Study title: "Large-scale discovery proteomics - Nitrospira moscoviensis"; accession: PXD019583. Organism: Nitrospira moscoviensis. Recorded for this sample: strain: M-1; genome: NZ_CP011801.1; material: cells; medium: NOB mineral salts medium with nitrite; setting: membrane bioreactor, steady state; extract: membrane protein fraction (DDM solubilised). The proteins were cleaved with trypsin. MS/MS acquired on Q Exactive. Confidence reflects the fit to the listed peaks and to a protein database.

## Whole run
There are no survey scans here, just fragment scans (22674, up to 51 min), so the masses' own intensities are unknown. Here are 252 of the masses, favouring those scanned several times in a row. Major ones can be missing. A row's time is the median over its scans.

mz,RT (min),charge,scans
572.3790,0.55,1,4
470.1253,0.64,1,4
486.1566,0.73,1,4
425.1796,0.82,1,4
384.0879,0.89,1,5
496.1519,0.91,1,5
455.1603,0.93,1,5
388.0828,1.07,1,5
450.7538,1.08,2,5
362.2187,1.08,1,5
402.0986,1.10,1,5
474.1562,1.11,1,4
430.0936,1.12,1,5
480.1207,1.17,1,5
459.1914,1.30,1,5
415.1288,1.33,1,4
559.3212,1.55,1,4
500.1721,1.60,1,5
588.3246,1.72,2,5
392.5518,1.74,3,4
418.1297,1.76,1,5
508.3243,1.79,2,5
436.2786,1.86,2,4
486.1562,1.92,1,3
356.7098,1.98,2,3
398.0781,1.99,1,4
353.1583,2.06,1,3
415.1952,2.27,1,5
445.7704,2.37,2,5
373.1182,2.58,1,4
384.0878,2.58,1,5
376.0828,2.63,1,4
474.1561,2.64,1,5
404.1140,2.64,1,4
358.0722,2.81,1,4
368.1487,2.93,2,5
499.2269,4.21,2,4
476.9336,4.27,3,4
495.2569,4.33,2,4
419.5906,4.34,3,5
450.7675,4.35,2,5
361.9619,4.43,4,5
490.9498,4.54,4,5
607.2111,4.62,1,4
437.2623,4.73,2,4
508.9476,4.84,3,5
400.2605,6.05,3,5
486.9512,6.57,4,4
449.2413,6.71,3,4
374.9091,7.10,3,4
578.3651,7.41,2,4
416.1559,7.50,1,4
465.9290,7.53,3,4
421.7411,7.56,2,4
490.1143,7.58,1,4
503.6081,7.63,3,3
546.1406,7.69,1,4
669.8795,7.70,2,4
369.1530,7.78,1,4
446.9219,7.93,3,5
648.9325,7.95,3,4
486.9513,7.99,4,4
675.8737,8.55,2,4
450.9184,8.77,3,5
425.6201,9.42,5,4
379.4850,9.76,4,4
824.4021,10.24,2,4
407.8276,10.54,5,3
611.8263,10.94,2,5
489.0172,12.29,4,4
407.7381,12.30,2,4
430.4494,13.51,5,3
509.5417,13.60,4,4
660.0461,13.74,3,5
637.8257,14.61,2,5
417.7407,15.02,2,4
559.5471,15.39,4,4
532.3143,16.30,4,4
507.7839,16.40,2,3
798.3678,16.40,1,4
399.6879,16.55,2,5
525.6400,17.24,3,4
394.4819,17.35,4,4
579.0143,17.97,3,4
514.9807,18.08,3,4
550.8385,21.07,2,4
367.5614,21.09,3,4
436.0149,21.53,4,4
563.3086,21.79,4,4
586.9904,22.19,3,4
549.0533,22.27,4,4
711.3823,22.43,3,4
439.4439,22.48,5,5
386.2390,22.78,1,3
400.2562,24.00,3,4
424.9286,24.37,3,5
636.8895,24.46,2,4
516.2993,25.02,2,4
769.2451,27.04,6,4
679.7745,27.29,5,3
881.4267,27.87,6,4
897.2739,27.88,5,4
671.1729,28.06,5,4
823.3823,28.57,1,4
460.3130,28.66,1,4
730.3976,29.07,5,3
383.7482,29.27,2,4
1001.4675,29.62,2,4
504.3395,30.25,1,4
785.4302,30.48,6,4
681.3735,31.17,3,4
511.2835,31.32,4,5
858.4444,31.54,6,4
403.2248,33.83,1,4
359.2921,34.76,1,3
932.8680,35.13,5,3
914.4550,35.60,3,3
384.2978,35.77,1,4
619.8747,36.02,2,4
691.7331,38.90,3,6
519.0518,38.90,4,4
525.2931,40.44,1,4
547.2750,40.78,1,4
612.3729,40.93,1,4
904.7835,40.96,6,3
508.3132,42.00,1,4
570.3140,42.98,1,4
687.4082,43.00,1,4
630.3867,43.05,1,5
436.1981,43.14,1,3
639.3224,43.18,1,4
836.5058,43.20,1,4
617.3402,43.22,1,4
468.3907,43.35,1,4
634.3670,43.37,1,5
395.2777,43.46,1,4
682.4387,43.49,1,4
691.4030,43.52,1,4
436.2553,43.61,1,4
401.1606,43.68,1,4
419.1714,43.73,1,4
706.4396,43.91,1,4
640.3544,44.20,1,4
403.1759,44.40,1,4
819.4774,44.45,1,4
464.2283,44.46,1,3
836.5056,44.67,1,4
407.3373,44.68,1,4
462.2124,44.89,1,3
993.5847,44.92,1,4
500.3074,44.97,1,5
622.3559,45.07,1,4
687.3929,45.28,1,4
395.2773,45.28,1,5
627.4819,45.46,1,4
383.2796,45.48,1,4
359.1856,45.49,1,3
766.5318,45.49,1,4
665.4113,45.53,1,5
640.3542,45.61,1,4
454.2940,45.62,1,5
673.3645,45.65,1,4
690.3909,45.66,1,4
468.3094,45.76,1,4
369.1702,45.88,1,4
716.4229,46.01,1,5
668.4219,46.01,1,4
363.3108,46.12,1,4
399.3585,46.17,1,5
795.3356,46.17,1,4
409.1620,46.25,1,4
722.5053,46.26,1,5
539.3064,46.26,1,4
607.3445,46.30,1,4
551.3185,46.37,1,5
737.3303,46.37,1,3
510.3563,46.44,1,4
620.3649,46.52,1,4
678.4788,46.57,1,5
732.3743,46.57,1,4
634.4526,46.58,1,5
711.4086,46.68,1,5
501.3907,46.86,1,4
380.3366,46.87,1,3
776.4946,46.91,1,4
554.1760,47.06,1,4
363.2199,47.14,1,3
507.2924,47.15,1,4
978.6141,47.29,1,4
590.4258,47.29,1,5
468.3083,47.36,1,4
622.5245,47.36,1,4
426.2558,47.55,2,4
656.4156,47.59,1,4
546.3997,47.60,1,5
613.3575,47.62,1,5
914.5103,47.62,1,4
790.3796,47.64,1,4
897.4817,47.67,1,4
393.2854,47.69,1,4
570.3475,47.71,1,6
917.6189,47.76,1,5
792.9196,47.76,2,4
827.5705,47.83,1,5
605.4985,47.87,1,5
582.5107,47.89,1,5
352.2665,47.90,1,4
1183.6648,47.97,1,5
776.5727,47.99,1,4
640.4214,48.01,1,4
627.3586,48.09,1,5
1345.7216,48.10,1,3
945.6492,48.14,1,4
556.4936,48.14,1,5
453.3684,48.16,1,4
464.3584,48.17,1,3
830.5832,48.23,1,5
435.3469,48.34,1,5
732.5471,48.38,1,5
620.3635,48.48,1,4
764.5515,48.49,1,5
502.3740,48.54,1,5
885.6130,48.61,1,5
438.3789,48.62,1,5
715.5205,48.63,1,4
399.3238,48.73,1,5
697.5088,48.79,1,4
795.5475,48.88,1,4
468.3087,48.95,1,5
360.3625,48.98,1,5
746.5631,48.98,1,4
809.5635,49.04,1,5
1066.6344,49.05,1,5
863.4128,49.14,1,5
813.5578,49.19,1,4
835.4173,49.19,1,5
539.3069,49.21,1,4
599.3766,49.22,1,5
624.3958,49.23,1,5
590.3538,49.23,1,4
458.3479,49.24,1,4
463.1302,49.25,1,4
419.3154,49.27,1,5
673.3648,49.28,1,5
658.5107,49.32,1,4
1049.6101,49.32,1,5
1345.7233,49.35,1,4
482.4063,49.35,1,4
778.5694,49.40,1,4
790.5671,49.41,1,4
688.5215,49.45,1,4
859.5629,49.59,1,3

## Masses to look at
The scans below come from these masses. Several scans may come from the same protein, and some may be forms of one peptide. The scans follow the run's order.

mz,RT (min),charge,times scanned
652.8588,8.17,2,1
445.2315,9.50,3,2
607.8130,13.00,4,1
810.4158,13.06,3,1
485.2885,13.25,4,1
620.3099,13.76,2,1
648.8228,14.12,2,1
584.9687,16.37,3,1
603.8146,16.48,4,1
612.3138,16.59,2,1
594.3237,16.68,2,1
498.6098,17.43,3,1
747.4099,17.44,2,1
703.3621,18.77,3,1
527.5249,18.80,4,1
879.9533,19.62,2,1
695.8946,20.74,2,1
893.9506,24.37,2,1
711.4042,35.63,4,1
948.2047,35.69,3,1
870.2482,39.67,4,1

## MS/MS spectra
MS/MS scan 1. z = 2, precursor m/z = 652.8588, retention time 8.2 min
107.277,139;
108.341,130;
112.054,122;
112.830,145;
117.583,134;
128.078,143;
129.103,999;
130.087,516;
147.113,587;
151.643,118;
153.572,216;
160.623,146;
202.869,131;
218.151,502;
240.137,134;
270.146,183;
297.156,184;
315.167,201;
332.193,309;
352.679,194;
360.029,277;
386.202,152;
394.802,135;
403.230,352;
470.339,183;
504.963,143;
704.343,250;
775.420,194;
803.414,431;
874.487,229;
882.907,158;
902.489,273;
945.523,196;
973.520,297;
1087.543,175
Suggested sequence: RYQQQVVANAK
Reliability: 0.99
Fragment matches: y1-H2O = 129.103, y1 = 147.113, y1-NH3 = 130.087, y2 = 218.151, b6 = 803.414, y4 = 403.230, y3 = 332.193, b8 = 973.520, b7 = 902.489, b5 = 704.343, a7 = 874.487, y3-NH3 = 315.167, a8 = 945.523, b5++ = 352.679, a6 = 775.420, b9 = 1087.543, y4-NH3 = 386.202

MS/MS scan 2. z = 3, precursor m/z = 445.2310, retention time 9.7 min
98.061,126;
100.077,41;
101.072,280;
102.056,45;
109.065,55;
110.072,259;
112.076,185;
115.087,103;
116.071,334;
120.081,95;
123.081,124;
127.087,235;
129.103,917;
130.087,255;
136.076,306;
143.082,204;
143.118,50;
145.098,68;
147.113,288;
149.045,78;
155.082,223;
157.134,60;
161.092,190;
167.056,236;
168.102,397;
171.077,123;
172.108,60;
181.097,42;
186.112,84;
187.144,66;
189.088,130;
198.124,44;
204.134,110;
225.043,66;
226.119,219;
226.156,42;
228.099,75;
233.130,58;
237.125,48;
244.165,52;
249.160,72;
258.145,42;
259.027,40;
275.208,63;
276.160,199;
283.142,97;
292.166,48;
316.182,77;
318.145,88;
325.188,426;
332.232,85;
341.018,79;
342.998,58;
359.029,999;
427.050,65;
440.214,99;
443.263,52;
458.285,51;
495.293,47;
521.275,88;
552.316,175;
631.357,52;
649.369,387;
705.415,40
Suggested sequence: no reliable match

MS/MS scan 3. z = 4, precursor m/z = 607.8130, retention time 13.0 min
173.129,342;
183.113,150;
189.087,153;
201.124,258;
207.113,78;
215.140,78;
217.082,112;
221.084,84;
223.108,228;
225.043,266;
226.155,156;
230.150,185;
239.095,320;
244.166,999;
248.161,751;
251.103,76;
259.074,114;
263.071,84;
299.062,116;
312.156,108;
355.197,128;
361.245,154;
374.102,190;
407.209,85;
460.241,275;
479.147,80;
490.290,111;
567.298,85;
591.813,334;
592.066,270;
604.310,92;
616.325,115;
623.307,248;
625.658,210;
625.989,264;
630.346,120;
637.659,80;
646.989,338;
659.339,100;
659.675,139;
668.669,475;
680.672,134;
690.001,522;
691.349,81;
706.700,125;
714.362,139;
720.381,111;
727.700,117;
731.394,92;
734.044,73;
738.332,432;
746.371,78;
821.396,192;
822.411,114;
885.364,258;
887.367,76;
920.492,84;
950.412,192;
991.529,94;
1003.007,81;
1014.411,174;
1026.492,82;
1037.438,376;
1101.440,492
Suggested sequence: SYRPTSAGRRGM[Oxidation]TAVTTEELTK
Reliability: 0.90
Fragment matches: y2 = 248.161, b19+++ = 690.001, b18+++ = 646.989, precursor-CH4SO++++ = 591.813, precursor-CH4SO++++ 13C = 592.066, a2 = 223.108, y2-H2O = 230.150, y3 = 361.245, b20+++ = 727.700, y6 = 720.381, y4 = 490.290, y9 = 991.529, b3 = 407.209, y8 = 920.492, y19-NH3++ = 1003.007, b14-NH3++ = 746.371, b2 = 251.103

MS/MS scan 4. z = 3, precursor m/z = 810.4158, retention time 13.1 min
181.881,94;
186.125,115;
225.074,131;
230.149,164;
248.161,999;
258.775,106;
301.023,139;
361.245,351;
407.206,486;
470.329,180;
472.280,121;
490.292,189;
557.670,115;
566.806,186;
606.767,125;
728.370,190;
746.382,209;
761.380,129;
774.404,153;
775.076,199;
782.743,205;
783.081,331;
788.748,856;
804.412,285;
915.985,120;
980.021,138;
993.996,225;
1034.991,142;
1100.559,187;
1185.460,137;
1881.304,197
Suggested sequence: SYRPTSAGRRGM[Oxidation]TAVTTEELTK at M+1
Reliability: 0.90
Fragment matches: y2 = 248.161, precursor-CH4SO+++ = 788.748, b3 = 407.206, y3 = 361.245, b15++ = 804.412, y4 = 490.292, b10++ = 566.806, y2-H2O = 230.149, y4-H2O = 472.280

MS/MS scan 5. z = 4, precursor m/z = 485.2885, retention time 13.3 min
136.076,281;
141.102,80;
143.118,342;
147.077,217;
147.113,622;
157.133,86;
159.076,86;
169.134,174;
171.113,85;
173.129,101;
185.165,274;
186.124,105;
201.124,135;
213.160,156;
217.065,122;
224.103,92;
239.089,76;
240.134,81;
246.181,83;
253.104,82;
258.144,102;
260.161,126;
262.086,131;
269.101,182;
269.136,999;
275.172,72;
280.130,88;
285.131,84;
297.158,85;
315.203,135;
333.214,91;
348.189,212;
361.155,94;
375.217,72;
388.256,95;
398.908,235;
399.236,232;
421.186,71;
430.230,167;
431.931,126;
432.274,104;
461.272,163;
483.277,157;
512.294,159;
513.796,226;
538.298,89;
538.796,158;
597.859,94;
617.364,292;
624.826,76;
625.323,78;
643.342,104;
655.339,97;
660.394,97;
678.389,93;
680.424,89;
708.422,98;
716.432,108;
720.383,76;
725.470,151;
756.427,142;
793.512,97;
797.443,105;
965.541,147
Suggested sequence: TGRRLQEGKPVVGVLGGSK
Reliability: 0.90
Fragment matches: y1 = 147.113, y7 = 617.364, b9++ = 513.796, y4 = 348.189, y5 = 461.272, y8 = 716.432, b2 = 159.076, b10+++ = 375.217
Likely interfering peptide: M[Oxidation]NVQPAHDIVSVK, charge 3, m/z 485.25; its peaks: y2 = 246.181, b2 = 262.086, y3 = 333.214, b3 = 361.155, y6 = 660.394, y9 = 965.541

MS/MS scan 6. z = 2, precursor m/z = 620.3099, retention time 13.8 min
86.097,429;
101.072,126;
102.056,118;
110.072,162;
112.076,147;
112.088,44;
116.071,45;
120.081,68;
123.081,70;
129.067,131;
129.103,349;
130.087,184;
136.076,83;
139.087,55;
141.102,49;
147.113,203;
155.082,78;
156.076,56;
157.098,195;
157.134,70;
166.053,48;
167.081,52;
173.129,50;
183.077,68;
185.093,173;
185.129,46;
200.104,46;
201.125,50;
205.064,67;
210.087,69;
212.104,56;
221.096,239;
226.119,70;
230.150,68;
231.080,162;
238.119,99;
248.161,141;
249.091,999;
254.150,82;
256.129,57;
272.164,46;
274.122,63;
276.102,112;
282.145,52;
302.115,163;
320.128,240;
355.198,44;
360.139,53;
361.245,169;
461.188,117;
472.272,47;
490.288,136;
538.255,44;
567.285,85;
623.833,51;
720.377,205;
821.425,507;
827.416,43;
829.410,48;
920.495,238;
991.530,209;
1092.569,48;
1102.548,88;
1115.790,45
Compared with scan 3, this peptide measures about 1188.62 Da lighter. The peaks in common include that scan's y2, y3, y4, y6, y8 and y9.
Suggested sequence: M[Oxidation]TAVTTEELTK
Reliability: 0.99
Fragment matches: b2 = 249.091, y7 = 821.425, imm. L/I = 86.097, y1-H2O = 129.103, b3 = 320.128, a2 = 221.096, y8 = 920.495, y9 = 991.530, y6 = 720.377, y1 = 147.113, y1-NH3 = 130.087, b2-CH4SO = 185.093, y3 = 361.245, b3-H2O = 302.115, b2-H2O = 231.080, y2 = 248.161, y4 = 490.288, imm. E = 102.056, internal-TTEE = 461.188, y2-H2O = 230.150, b3-CH4SO = 256.129, internal-TEE = 360.139, internal-VT = 201.125, internal-VT-CO = 173.129, b4-CH4SO = 355.198

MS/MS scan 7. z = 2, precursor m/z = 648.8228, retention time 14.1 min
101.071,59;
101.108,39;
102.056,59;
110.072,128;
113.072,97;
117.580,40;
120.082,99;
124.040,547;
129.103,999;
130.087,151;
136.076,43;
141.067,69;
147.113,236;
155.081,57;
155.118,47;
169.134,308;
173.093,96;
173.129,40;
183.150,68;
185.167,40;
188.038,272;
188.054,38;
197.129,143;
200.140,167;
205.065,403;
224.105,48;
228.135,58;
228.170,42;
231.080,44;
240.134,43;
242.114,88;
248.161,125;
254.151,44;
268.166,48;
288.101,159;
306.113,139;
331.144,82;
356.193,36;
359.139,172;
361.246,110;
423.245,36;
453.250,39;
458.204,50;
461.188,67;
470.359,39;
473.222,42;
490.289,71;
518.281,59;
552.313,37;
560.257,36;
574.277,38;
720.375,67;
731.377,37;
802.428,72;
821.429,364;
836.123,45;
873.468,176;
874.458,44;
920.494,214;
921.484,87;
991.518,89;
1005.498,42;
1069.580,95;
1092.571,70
Against scan 6, this peptide measures about 57.03 Da heavier. Recurring here: scan 6's y1, y2, y3, y4, y6, y7 and y8. Shifted by that mass: that scan's b2 to 306.113 (b3 here).
Suggested sequence: GM[Oxidation]TAVTTEELTK
Reliability: 0.99
Fragment matches: y1-H2O = 129.103, b2 = 205.065, y7 = 821.429, y1 = 147.113, y8 = 920.494, b4-H2O = 359.139, b3-H2O = 288.101, y1-NH3 = 130.087, b3 = 306.113, y2 = 248.161, y3 = 361.246, b3-CH4SO = 242.114, y4 = 490.289, b2-CH4SO = 141.067, internal-TTEE = 461.188, y6 = 720.375, imm. E = 102.056, b5-H2O = 458.204, internal-TEEL = 473.222, imm. K = 101.108

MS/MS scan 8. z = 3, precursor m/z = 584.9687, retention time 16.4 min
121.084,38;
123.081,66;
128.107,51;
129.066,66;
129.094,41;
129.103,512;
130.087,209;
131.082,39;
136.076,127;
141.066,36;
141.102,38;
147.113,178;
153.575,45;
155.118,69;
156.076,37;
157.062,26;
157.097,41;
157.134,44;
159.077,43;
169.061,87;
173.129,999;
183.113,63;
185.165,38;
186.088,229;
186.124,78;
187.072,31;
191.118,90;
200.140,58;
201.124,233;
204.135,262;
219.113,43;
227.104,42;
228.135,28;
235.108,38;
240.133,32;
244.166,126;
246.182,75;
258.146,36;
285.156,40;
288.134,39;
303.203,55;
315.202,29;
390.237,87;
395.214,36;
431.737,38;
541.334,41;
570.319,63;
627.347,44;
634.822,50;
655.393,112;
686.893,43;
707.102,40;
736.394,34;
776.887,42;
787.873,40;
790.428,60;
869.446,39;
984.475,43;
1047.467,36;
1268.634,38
Suggested sequence: TVGQVGNLDHENVSVGK
Reliability: 0.99
Fragment matches: a2 = 173.129, y1-H2O = 129.103, y2 = 204.135, b2 = 201.124, internal-GQ = 186.088, y1-NH3 = 130.087, y1 = 147.113, y4 = 390.237, y2-H2O = 186.124, b2-H2O = 183.113, internal-QV-CO = 200.140, y3 = 303.203, y12++ = 634.822, y9 = 984.475, y15++ = 776.887, internal-VG = 157.097, internal-VGQ = 285.156, y8 = 869.446, y12 = 1268.634, b3 = 258.146, b3-H2O = 240.133, internal-QV = 228.135

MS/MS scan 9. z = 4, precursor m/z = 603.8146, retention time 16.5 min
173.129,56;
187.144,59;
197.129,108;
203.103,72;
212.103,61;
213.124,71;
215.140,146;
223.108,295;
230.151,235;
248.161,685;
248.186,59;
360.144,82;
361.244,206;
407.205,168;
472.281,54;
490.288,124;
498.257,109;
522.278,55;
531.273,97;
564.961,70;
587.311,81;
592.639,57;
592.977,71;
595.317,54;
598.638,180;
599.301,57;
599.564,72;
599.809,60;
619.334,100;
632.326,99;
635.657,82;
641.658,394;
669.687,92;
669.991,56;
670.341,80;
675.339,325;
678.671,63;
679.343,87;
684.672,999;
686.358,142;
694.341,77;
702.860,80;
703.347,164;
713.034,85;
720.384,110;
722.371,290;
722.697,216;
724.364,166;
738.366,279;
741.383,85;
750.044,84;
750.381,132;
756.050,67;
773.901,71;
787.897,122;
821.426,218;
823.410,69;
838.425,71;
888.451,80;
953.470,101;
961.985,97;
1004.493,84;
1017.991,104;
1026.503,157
Relative to scan 3, the neutral mass is about 15.99 Da lighter. The peaks in common include that scan's b3, y2, y3, y4 and y6. Moved by the same mass, divided by the ion's charge: that scan's b18+++ to 641.658, b19+++ to 684.672, b20+++ to 722.371.
Suggested sequence: SYRPTSAGRRGMTAVTTEELTK
Reliability: 0.90
Fragment matches: b19+++ = 684.672, y2 = 248.161, b18+++ = 641.658, a2 = 223.108, b20+++ = 722.371, b14-NH3++ = 738.366, y2-H2O = 230.151, y7 = 821.426, y3 = 361.244, b17+++ = 598.638, b3 = 407.205, y6-NH3 = 703.347, b19++ = 1026.503, internal-LT = 215.140, y4 = 490.288, b15-NH3++ = 787.897, y6 = 720.384, b14+++ = 498.257, internal-LT-H2O = 197.129, b19-NH3++ = 1017.991, b18-NH3++ = 953.470, y5 = 619.334, b18++ = 961.985, b15+++ = 531.273, internal-TEE = 360.144, b17-H2O++ = 888.451, internal-TT = 203.103, precursor-NH3++++ = 599.564, b16-NH3++ = 838.425, b16+++ = 564.961, b21+++ = 756.050, internal-LT-CO = 187.144, b11++ = 595.317, y4-H2O = 472.281

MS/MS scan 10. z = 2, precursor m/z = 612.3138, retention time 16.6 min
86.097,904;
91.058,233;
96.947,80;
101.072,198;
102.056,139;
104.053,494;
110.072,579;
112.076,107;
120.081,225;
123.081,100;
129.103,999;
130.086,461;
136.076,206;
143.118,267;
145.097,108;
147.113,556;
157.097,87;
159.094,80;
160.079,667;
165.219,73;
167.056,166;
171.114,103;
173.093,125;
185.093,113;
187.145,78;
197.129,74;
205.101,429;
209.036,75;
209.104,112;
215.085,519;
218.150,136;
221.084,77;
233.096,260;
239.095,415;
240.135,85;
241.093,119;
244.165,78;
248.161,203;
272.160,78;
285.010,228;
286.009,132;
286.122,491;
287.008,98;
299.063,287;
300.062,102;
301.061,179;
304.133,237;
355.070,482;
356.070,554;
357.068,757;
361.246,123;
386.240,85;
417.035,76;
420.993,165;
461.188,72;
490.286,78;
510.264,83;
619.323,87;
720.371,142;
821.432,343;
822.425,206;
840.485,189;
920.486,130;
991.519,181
Against scan 6, the neutral mass is about 15.99 Da lighter. Recurring here: that scan's y1, y2, y3, y4, y6, y7, y8 and y9. Moved by the same mass: scan 6's b2 to 233.096, b3 to 304.133.
Suggested sequence: MTAVTTEELTK
Reliability: 0.99
Fragment matches: y1-H2O = 129.103, imm. L/I = 86.097, y1 = 147.113, b2-H2O = 215.085, imm. M = 104.053, b3-H2O = 286.122, y1-NH3 = 130.086, a2 = 205.101, y7 = 821.432, b2 = 233.096, b3 = 304.133, y2 = 248.161, y9 = 991.519, y6 = 720.371, imm. E = 102.056, y8 = 920.486, y3 = 361.246, y5 = 619.323, y4 = 490.286, internal-TAV = 272.160, internal-TTEE = 461.188

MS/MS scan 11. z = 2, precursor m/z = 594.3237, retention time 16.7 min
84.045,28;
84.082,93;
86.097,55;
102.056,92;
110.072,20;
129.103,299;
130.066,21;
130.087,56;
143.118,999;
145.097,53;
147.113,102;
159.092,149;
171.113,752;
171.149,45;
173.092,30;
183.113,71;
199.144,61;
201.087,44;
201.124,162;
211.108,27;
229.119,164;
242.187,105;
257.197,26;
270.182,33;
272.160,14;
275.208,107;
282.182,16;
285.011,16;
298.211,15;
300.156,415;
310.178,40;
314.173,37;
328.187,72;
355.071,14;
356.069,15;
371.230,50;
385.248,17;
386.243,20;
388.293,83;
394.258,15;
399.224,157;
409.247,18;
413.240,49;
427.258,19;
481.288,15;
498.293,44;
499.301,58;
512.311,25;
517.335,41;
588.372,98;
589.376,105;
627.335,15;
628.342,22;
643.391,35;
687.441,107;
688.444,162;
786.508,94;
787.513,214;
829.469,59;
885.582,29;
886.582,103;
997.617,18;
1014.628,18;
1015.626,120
Suggested sequence: TAWWTRPAAK
Reliability: 0.90
Fragment matches: y1-H2O = 129.103, y2-NH3 = 201.124, imm. W = 159.092, y1 = 147.113, imm. K-NH3 = 84.082, y7 = 829.469, y1-NH3 = 130.087, a2 = 145.097, y6 = 643.391, b2 = 173.092, y4 = 386.243, y3-NH3 = 272.160
Likely interfering peptide: AVEVVVAELKK, charge 2, m/z 592.87; its peaks: b2 = 171.113, y2 = 275.208, b3 = 300.156, y3 = 388.293, b4 = 399.224, b5 = 498.293, y4 = 517.335, y5 = 588.372, y6 = 687.441, y7 = 786.508, y8 = 885.582, y9 = 1014.628

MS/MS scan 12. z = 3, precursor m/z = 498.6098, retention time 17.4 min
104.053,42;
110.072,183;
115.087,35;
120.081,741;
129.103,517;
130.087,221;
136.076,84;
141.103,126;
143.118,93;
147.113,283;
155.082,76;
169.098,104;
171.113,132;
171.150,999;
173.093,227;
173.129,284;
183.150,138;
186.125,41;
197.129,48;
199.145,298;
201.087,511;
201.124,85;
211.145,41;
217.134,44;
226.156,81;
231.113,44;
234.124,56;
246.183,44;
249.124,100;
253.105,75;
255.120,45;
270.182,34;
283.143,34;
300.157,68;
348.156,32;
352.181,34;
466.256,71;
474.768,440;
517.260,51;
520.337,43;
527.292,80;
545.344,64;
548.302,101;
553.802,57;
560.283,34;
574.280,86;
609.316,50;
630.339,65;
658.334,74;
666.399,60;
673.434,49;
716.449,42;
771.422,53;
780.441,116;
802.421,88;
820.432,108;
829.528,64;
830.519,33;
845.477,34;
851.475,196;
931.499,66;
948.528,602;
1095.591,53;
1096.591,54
Suggested sequence: VVAEFPANTRYVK
Reliability: 0.99
Fragment matches: a2 = 171.150, imm. F = 120.081, y8 = 948.528, y1-H2O = 129.103, internal-AE = 201.087, y8++ = 474.768, b2 = 199.145, y1 = 147.113, internal-AE-CO = 173.093, y1-NH3 = 130.087, y7 = 851.475, internal-VA = 171.113, internal-PA-CO = 141.103, y6 = 780.441, internal-PA = 169.098, y9++ = 548.302, internal-VA-CO = 143.118, imm. Y = 136.076, y8-NH3++ = 466.256, internal-VAE = 300.157, y8-NH3 = 931.499, y5 = 666.399, y9 13C = 1096.591, y9 = 1095.591, y2 = 246.183, internal-PAN = 283.143, b3 = 270.182, internal-AEF = 348.156

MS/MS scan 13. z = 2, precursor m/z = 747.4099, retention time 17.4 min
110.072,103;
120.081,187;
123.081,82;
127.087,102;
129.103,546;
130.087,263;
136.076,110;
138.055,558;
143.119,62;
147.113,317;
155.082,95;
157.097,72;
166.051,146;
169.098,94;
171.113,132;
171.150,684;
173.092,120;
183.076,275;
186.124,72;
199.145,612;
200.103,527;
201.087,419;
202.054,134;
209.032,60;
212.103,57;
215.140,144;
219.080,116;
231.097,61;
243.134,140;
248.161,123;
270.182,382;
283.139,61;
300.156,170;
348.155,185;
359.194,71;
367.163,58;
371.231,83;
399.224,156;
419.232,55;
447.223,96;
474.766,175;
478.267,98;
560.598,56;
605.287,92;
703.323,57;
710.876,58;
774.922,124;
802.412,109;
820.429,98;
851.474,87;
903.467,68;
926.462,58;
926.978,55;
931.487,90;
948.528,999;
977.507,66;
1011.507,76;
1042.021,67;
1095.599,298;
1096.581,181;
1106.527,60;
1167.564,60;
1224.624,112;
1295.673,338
The same neutral mass as scan 12, in a different charge state and at about the same time. The peaks in common include scan 12's b2, b3, y1, y7, y8, y8++ and y9.
Suggested sequence: VVAEFPANTRYVK
Reliability: 0.99
Fragment matches: y8 = 948.528, a2 = 171.150, b2 = 199.145, y1-H2O = 129.103, internal-AE = 201.087, b3 = 270.182, y11 = 1295.673, y1 = 147.113, y9 = 1095.599, internal-AE-H2O = 183.076, y1-NH3 = 130.087, imm. F = 120.081, internal-AEF = 348.155, y8++ = 474.766, internal-VAE = 300.156, b4 = 399.224, internal-VA = 171.113, internal-AE-CO = 173.092, y10 = 1224.624, imm. Y = 136.076, internal-VAEF = 447.223, internal-PA = 169.098, y7 = 851.474, a4 = 371.231, internal-VA-CO = 143.119, internal-PAN = 283.139

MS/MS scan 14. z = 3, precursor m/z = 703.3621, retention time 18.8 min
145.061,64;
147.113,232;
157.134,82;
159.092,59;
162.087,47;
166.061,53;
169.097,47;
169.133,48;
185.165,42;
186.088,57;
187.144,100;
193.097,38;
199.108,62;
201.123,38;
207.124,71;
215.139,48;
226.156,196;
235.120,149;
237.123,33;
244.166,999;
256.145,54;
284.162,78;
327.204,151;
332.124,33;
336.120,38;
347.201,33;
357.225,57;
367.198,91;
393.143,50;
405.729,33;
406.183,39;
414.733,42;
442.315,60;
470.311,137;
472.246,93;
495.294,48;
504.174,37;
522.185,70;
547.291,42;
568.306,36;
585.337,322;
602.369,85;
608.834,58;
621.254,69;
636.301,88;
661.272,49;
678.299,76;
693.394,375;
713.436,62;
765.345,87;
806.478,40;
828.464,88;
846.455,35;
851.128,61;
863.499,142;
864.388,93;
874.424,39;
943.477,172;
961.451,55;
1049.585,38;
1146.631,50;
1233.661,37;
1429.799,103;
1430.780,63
Suggested sequence: SGQGNPHPVSPWGLPTKGYK at M+1
Reliability: 0.99
Fragment matches: y6 = 693.394, y1 = 147.113, internal-PTK = 327.204, y8 = 863.499, y13 = 1429.799, y3 = 367.198, internal-PVS = 284.162, b7 = 678.299, b2 = 145.061, imm. W = 159.092, b10 = 961.451, y10 = 1146.631, b7-NH3 = 661.272, y4 = 495.294, internal-PTKGY = 547.291, y7 = 806.478, internal-GNPH = 406.183, b9 = 874.424, y9 = 1049.585, y11 = 1233.661, y6++ = 347.201

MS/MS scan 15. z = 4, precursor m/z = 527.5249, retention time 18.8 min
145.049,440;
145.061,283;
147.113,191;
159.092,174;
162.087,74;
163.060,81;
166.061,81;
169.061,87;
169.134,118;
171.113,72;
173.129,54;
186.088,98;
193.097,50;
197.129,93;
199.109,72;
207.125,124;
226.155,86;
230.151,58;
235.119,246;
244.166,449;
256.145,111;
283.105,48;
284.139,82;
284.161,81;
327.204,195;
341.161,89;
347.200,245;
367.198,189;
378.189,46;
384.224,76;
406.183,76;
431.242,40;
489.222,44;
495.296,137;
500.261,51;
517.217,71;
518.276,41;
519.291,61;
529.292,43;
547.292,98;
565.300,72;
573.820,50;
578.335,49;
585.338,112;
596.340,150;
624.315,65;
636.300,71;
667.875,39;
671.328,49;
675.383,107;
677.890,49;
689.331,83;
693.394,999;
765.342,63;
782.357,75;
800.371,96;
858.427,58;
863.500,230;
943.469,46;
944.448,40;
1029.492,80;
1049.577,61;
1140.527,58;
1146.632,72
Suggested sequence: SGQGNPHPVSPWGLPTKGYK
Reliability: 0.90
Fragment matches: y6 = 693.394, b2 = 145.061, y6++ = 347.200, y8 = 863.500, internal-PTK = 327.204, y1 = 147.113, y3 = 367.198, imm. W = 159.092, y5 = 596.340, y4 = 495.296, y6-H2O = 675.383, internal-PTKGY = 547.292, internal-PWG = 341.161, internal-PVS = 284.161, internal-PTKG = 384.224, internal-GNPH = 406.183, y10 = 1146.632, internal-PVSPWG = 624.315, y9 = 1049.577, y10++ = 573.820, y5-H2O = 578.335, internal-PHPVS = 518.276, internal-PHPV = 431.242

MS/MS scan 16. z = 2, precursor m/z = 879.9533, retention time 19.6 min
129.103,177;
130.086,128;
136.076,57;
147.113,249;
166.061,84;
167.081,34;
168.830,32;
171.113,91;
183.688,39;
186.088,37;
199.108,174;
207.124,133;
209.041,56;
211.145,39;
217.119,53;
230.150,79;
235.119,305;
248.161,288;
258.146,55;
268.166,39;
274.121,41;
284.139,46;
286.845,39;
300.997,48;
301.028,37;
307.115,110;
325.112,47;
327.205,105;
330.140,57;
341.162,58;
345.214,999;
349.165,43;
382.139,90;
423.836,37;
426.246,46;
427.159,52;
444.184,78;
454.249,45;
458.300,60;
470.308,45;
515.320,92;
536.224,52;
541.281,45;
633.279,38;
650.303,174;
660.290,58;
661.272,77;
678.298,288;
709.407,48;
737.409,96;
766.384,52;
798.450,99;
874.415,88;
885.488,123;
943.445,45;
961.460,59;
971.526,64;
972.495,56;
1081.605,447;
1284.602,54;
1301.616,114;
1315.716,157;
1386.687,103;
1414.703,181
Relative to scan 15, this peptide measures about 348.18 Da lighter. Shared peaks include scan 15's y1. Shifted by that mass: scan 15's y5 to 248.161 (y2 here), y6 to 345.214 (y3 here), y8 to 515.320 (y5 here), y10 to 798.450 (y7 here).
Suggested sequence: SGQGNPHPVSPWGLPTK
Reliability: 0.99
Fragment matches: y3 = 345.214, y10 = 1081.605, internal-PH = 235.119, y2 = 248.161, b7 = 678.298, y1 = 147.113, b14 = 1414.703, y1-H2O = 129.103, a7 = 650.303, internal-PT = 199.108, y12 = 1315.716, internal-PH-CO = 207.124, y1-NH3 = 130.086, y8 = 885.488, b13 = 1301.616, y3-H2O = 327.205, a14 = 1386.687, y7 = 798.450, y5 = 515.320, internal-GL = 171.113, b9 = 874.415, y2-H2O = 230.150, b5 = 444.184, b7-NH3 = 661.272, y4 = 458.300, b10 = 961.460, internal-PWG = 341.162, b7-H2O = 660.290, b4 = 330.140, b5-NH3 = 427.159, internal-PW = 284.139, b10-H2O = 943.445, internal-PWGL = 454.249, internal-NPH = 349.165, internal-GLP = 268.166, internal-LP = 211.145, internal-GQ = 186.088

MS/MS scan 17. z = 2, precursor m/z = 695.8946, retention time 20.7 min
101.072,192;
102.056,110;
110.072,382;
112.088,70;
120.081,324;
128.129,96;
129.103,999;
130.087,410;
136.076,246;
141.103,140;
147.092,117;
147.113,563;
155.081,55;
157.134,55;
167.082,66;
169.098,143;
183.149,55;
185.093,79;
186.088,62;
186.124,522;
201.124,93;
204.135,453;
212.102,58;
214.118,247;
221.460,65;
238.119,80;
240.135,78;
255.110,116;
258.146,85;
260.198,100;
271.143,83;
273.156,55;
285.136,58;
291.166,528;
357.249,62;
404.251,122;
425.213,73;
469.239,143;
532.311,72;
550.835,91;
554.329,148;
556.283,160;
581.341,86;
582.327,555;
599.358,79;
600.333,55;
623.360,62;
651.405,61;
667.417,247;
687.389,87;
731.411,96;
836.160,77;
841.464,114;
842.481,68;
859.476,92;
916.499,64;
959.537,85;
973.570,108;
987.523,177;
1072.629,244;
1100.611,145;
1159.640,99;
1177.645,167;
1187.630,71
Suggested sequence: NVGFTNVLRVSGK
Reliability: 0.95
Fragment matches: y1-H2O = 129.103, y1 = 147.113, y3 = 291.166, a2 = 186.124, y2 = 204.135, y1-NH3 = 130.087, imm. F = 120.081, b2 = 214.118, a10 = 1072.629, y11 = 1177.645, b10 = 1100.611, y9 = 973.570, y11-H2O = 1159.640, precursor-NH3++ = 687.389, b3 = 271.143, b11 = 1187.630, imm. R-NH3 = 112.088, y3-H2O = 273.156

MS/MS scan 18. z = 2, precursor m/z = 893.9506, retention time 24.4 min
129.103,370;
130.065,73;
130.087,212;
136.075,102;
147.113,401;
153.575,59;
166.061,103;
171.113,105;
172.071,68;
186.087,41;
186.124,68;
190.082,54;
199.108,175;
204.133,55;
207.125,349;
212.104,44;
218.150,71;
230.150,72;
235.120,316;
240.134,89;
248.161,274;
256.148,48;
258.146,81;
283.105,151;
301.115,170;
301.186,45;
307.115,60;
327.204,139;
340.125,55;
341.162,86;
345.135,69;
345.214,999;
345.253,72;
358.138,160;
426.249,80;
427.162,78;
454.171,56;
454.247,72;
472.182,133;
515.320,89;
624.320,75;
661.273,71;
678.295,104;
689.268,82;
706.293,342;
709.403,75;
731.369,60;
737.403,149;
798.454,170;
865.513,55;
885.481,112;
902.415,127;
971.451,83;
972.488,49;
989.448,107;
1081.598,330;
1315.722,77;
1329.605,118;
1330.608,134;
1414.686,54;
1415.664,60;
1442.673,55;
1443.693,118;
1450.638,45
Relative to scan 16, this peptide measures about 27.99 Da heavier. Shared peaks include scan 16's y1, y2, y3, y5, y7, y8, y10 and y12. Moved by the same mass: that scan's b4 to 358.138, b5 to 472.182, b7 to 706.293, b9 to 902.415, b10 to 989.448.
Suggested sequence: [Formyl]-SGQGNPHPVSPWGLPTK
Reliability: 0.75
Other candidates: S[Formyl]GQGNPHPVSPWGLPTK (0.05)
Fragment matches, assuming the first: y3 = 345.214, y1 = 147.113, y1-H2O = 129.103, internal-PH-CO = 207.125, b7 = 706.293, y10 = 1081.598, internal-PH = 235.120, y2 = 248.161, y1-NH3 = 130.087, internal-PT = 199.108, y7 = 798.454, b3 = 301.115, b4 = 358.138, b3-H2O = 283.105, y3-H2O = 327.204, b13 13C = 1330.608, b5 = 472.182, b9 = 902.415, b13 = 1329.605, y8 = 885.481, b10 = 989.448, internal-GL = 171.113, a7 = 678.295, y5 = 515.320, internal-PWG = 341.162, b7-NH3 = 689.268, y12 = 1315.722, internal-PVSPWG = 624.320, y2-H2O = 230.150, internal-PWGL = 454.247, internal-GN = 172.071, b5-H2O = 454.171, b4-H2O = 340.125, b14 = 1442.673, a14 = 1414.686, internal-NP = 212.104, internal-GQ = 186.087

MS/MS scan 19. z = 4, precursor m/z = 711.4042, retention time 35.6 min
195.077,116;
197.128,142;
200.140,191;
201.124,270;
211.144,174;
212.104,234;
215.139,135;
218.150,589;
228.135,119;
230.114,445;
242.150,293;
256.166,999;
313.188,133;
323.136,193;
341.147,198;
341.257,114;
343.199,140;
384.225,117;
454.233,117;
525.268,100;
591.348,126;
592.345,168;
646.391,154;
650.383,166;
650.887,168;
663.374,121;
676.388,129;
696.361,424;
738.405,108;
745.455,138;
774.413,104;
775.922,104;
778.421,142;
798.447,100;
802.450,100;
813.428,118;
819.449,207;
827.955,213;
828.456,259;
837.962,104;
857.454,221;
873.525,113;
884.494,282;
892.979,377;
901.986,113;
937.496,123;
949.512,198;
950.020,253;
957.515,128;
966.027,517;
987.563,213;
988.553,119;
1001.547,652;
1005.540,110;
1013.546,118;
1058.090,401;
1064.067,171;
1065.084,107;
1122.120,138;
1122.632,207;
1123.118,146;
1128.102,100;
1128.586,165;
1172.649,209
Suggested sequence: LAALQTQLAYLVNQNRALGRELADAK at M+2
Reliability: 0.90
Fragment matches: b3 = 256.166, y18++ = 1001.547, y2 = 218.150, y17++ = 966.027, y19++ = 1058.090, internal-ALG = 242.150, y16++ = 884.494, y2-NH3 = 201.124, y15++ 13C = 828.456, y15++ = 827.955, y21++ = 1172.649, y15-NH3++ = 819.449, y2-H2O = 200.140, y14++ = 778.421, internal-LQT = 343.199, y20++ = 1122.120, internal-ALQ = 313.188, y17-NH3++ = 957.515, y11-H2O++ = 591.348, internal-AALQ = 384.225, y7 = 802.450

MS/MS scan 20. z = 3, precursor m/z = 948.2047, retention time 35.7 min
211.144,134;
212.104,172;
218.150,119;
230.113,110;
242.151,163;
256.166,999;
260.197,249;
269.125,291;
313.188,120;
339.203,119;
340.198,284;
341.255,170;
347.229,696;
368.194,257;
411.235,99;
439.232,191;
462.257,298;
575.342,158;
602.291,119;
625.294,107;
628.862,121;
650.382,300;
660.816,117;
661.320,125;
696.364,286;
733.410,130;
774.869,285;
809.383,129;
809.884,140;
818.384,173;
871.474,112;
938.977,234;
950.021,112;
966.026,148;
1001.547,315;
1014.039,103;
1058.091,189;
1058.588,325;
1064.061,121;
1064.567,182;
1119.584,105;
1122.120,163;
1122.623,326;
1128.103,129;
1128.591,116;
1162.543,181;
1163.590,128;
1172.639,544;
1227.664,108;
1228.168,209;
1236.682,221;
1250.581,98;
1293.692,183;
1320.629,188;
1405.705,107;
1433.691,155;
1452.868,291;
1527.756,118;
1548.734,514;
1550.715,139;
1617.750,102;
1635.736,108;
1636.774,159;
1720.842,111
Suggested sequence: LAALQTQLAYLVNQNRALGRELADAK at M+2
Reliability: 0.90
Fragment matches: b3 = 256.166, y21++ = 1172.639, y20++ 13C = 1122.623, y19++ 13C = 1058.588, y18++ = 1001.547, y22++ = 1236.682, y22-NH3++ = 1228.168, y19++ = 1058.091, y20++ = 1122.120, internal-ALG = 242.151, y17++ = 966.026, internal-ALQ = 313.188, y2 = 218.150, y22-H2O++ = 1227.664

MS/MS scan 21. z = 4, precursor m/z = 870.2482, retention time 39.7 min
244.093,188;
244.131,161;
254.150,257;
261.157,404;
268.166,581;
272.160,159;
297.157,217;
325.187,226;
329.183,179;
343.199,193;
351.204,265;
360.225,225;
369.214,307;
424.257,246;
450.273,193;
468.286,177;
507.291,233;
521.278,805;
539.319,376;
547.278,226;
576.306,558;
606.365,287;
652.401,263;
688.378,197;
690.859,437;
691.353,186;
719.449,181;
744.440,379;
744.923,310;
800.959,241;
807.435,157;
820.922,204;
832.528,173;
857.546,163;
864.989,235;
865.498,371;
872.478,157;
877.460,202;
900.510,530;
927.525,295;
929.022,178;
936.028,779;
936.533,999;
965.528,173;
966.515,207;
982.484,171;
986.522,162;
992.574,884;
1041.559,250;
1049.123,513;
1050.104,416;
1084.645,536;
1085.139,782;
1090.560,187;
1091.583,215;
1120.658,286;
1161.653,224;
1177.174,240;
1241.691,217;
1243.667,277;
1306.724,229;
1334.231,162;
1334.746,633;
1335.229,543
Suggested sequence: GVPVATVAIGGAENAALLAAQILAGRYPEVAERVK at M+3
Reliability: 0.90
Fragment matches: y17++ 13C = 936.533, y18++ = 992.574, y20++ 13C = 1085.139, y17++ = 936.028, internal-PVA = 268.166, y20++ = 1084.645, y16++ = 900.510, y19++ = 1049.123, internal-PVATVA = 539.319, b10 = 865.498, internal-PVAT = 369.214, y8 = 927.525, b7-H2O = 606.365, b3 = 254.150, b5 = 424.257, y14++ = 800.959, y22++ = 1177.174, y15++ = 864.989, b6-H2O = 507.291, y23++ = 1241.691, internal-ATVA = 343.199, y26++ = 1334.231, internal-VAT = 272.160

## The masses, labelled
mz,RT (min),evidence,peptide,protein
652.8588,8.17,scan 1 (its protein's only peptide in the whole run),RYQQQVVANAK,glyA (rests on one peptide)
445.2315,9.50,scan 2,unknown,-
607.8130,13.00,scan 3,SYRPTSAGRRGM[Oxidation]TAVTTEELTK,rplB
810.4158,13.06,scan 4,SYRPTSAGRRGM[Oxidation]TAVTTEELTK at M+1,rplB
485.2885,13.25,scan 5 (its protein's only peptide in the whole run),TGRRLQEGKPVVGVLGGSK,purE (rests on one peptide)
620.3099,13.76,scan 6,M[Oxidation]TAVTTEELTK,rplB
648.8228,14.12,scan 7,GM[Oxidation]TAVTTEELTK,rplB
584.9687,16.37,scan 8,TVGQVGNLDHENVSVGK,rplB
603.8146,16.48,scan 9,SYRPTSAGRRGMTAVTTEELTK,rplB
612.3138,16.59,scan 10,MTAVTTEELTK,rplB
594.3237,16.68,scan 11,TAWWTRPAAK,DUF6754 domain-containing protein (A0A0K2GFG0)
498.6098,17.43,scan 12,VVAEFPANTRYVK,DUF6754 domain-containing protein (A0A0K2GFG0)
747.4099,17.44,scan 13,VVAEFPANTRYVK,DUF6754 domain-containing protein (A0A0K2GFG0)
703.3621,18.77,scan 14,SGQGNPHPVSPWGLPTKGYK at M+1,rplB
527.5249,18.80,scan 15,SGQGNPHPVSPWGLPTKGYK,rplB
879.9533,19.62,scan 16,SGQGNPHPVSPWGLPTK,rplB
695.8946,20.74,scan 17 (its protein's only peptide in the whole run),NVGFTNVLRVSGK,plsY (rests on one peptide)
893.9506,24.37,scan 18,[Formyl]-SGQGNPHPVSPWGLPTK (uncertain),"rplB, if the peptide is right"
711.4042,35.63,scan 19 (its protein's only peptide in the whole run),LAALQTQLAYLVNQNRALGRELADAK at M+2,Uncharacterized protein (A0A0K2GBX7) (rests on one peptide)
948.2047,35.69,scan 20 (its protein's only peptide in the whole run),LAALQTQLAYLVNQNRALGRELADAK at M+2,Uncharacterized protein (A0A0K2GBX7) (rests on one peptide)
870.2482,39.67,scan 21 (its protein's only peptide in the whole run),GVPVATVAIGGAENAALLAAQILAGRYPEVAERVK at M+3,purE (rests on one peptide)

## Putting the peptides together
- Scans 3, 4, 6, 7, 8, 9, 10, 14, 15 and 16: 6 peptides of Large ribosomal subunit protein uL2 (rplB, A0A0K2GAK5). These scans cover residues 5-26, 191-207 and 239-258 of its 280 residues. Scan 18 may belong here too.
- Scans 5 and 21: 2 peptides of N5-carboxyaminoimidazole ribonucleotide mutase (purE, A0A0K2GI72). These scans cover residues 15-33 and 129-163 of its 196 residues.
- Scans 11, 12 and 13: 2 peptides of DUF6754 domain-containing protein (NITMOv2_3300, A0A0K2GFG0). These scans cover residues 79-91 and 95-104 of its 413 residues.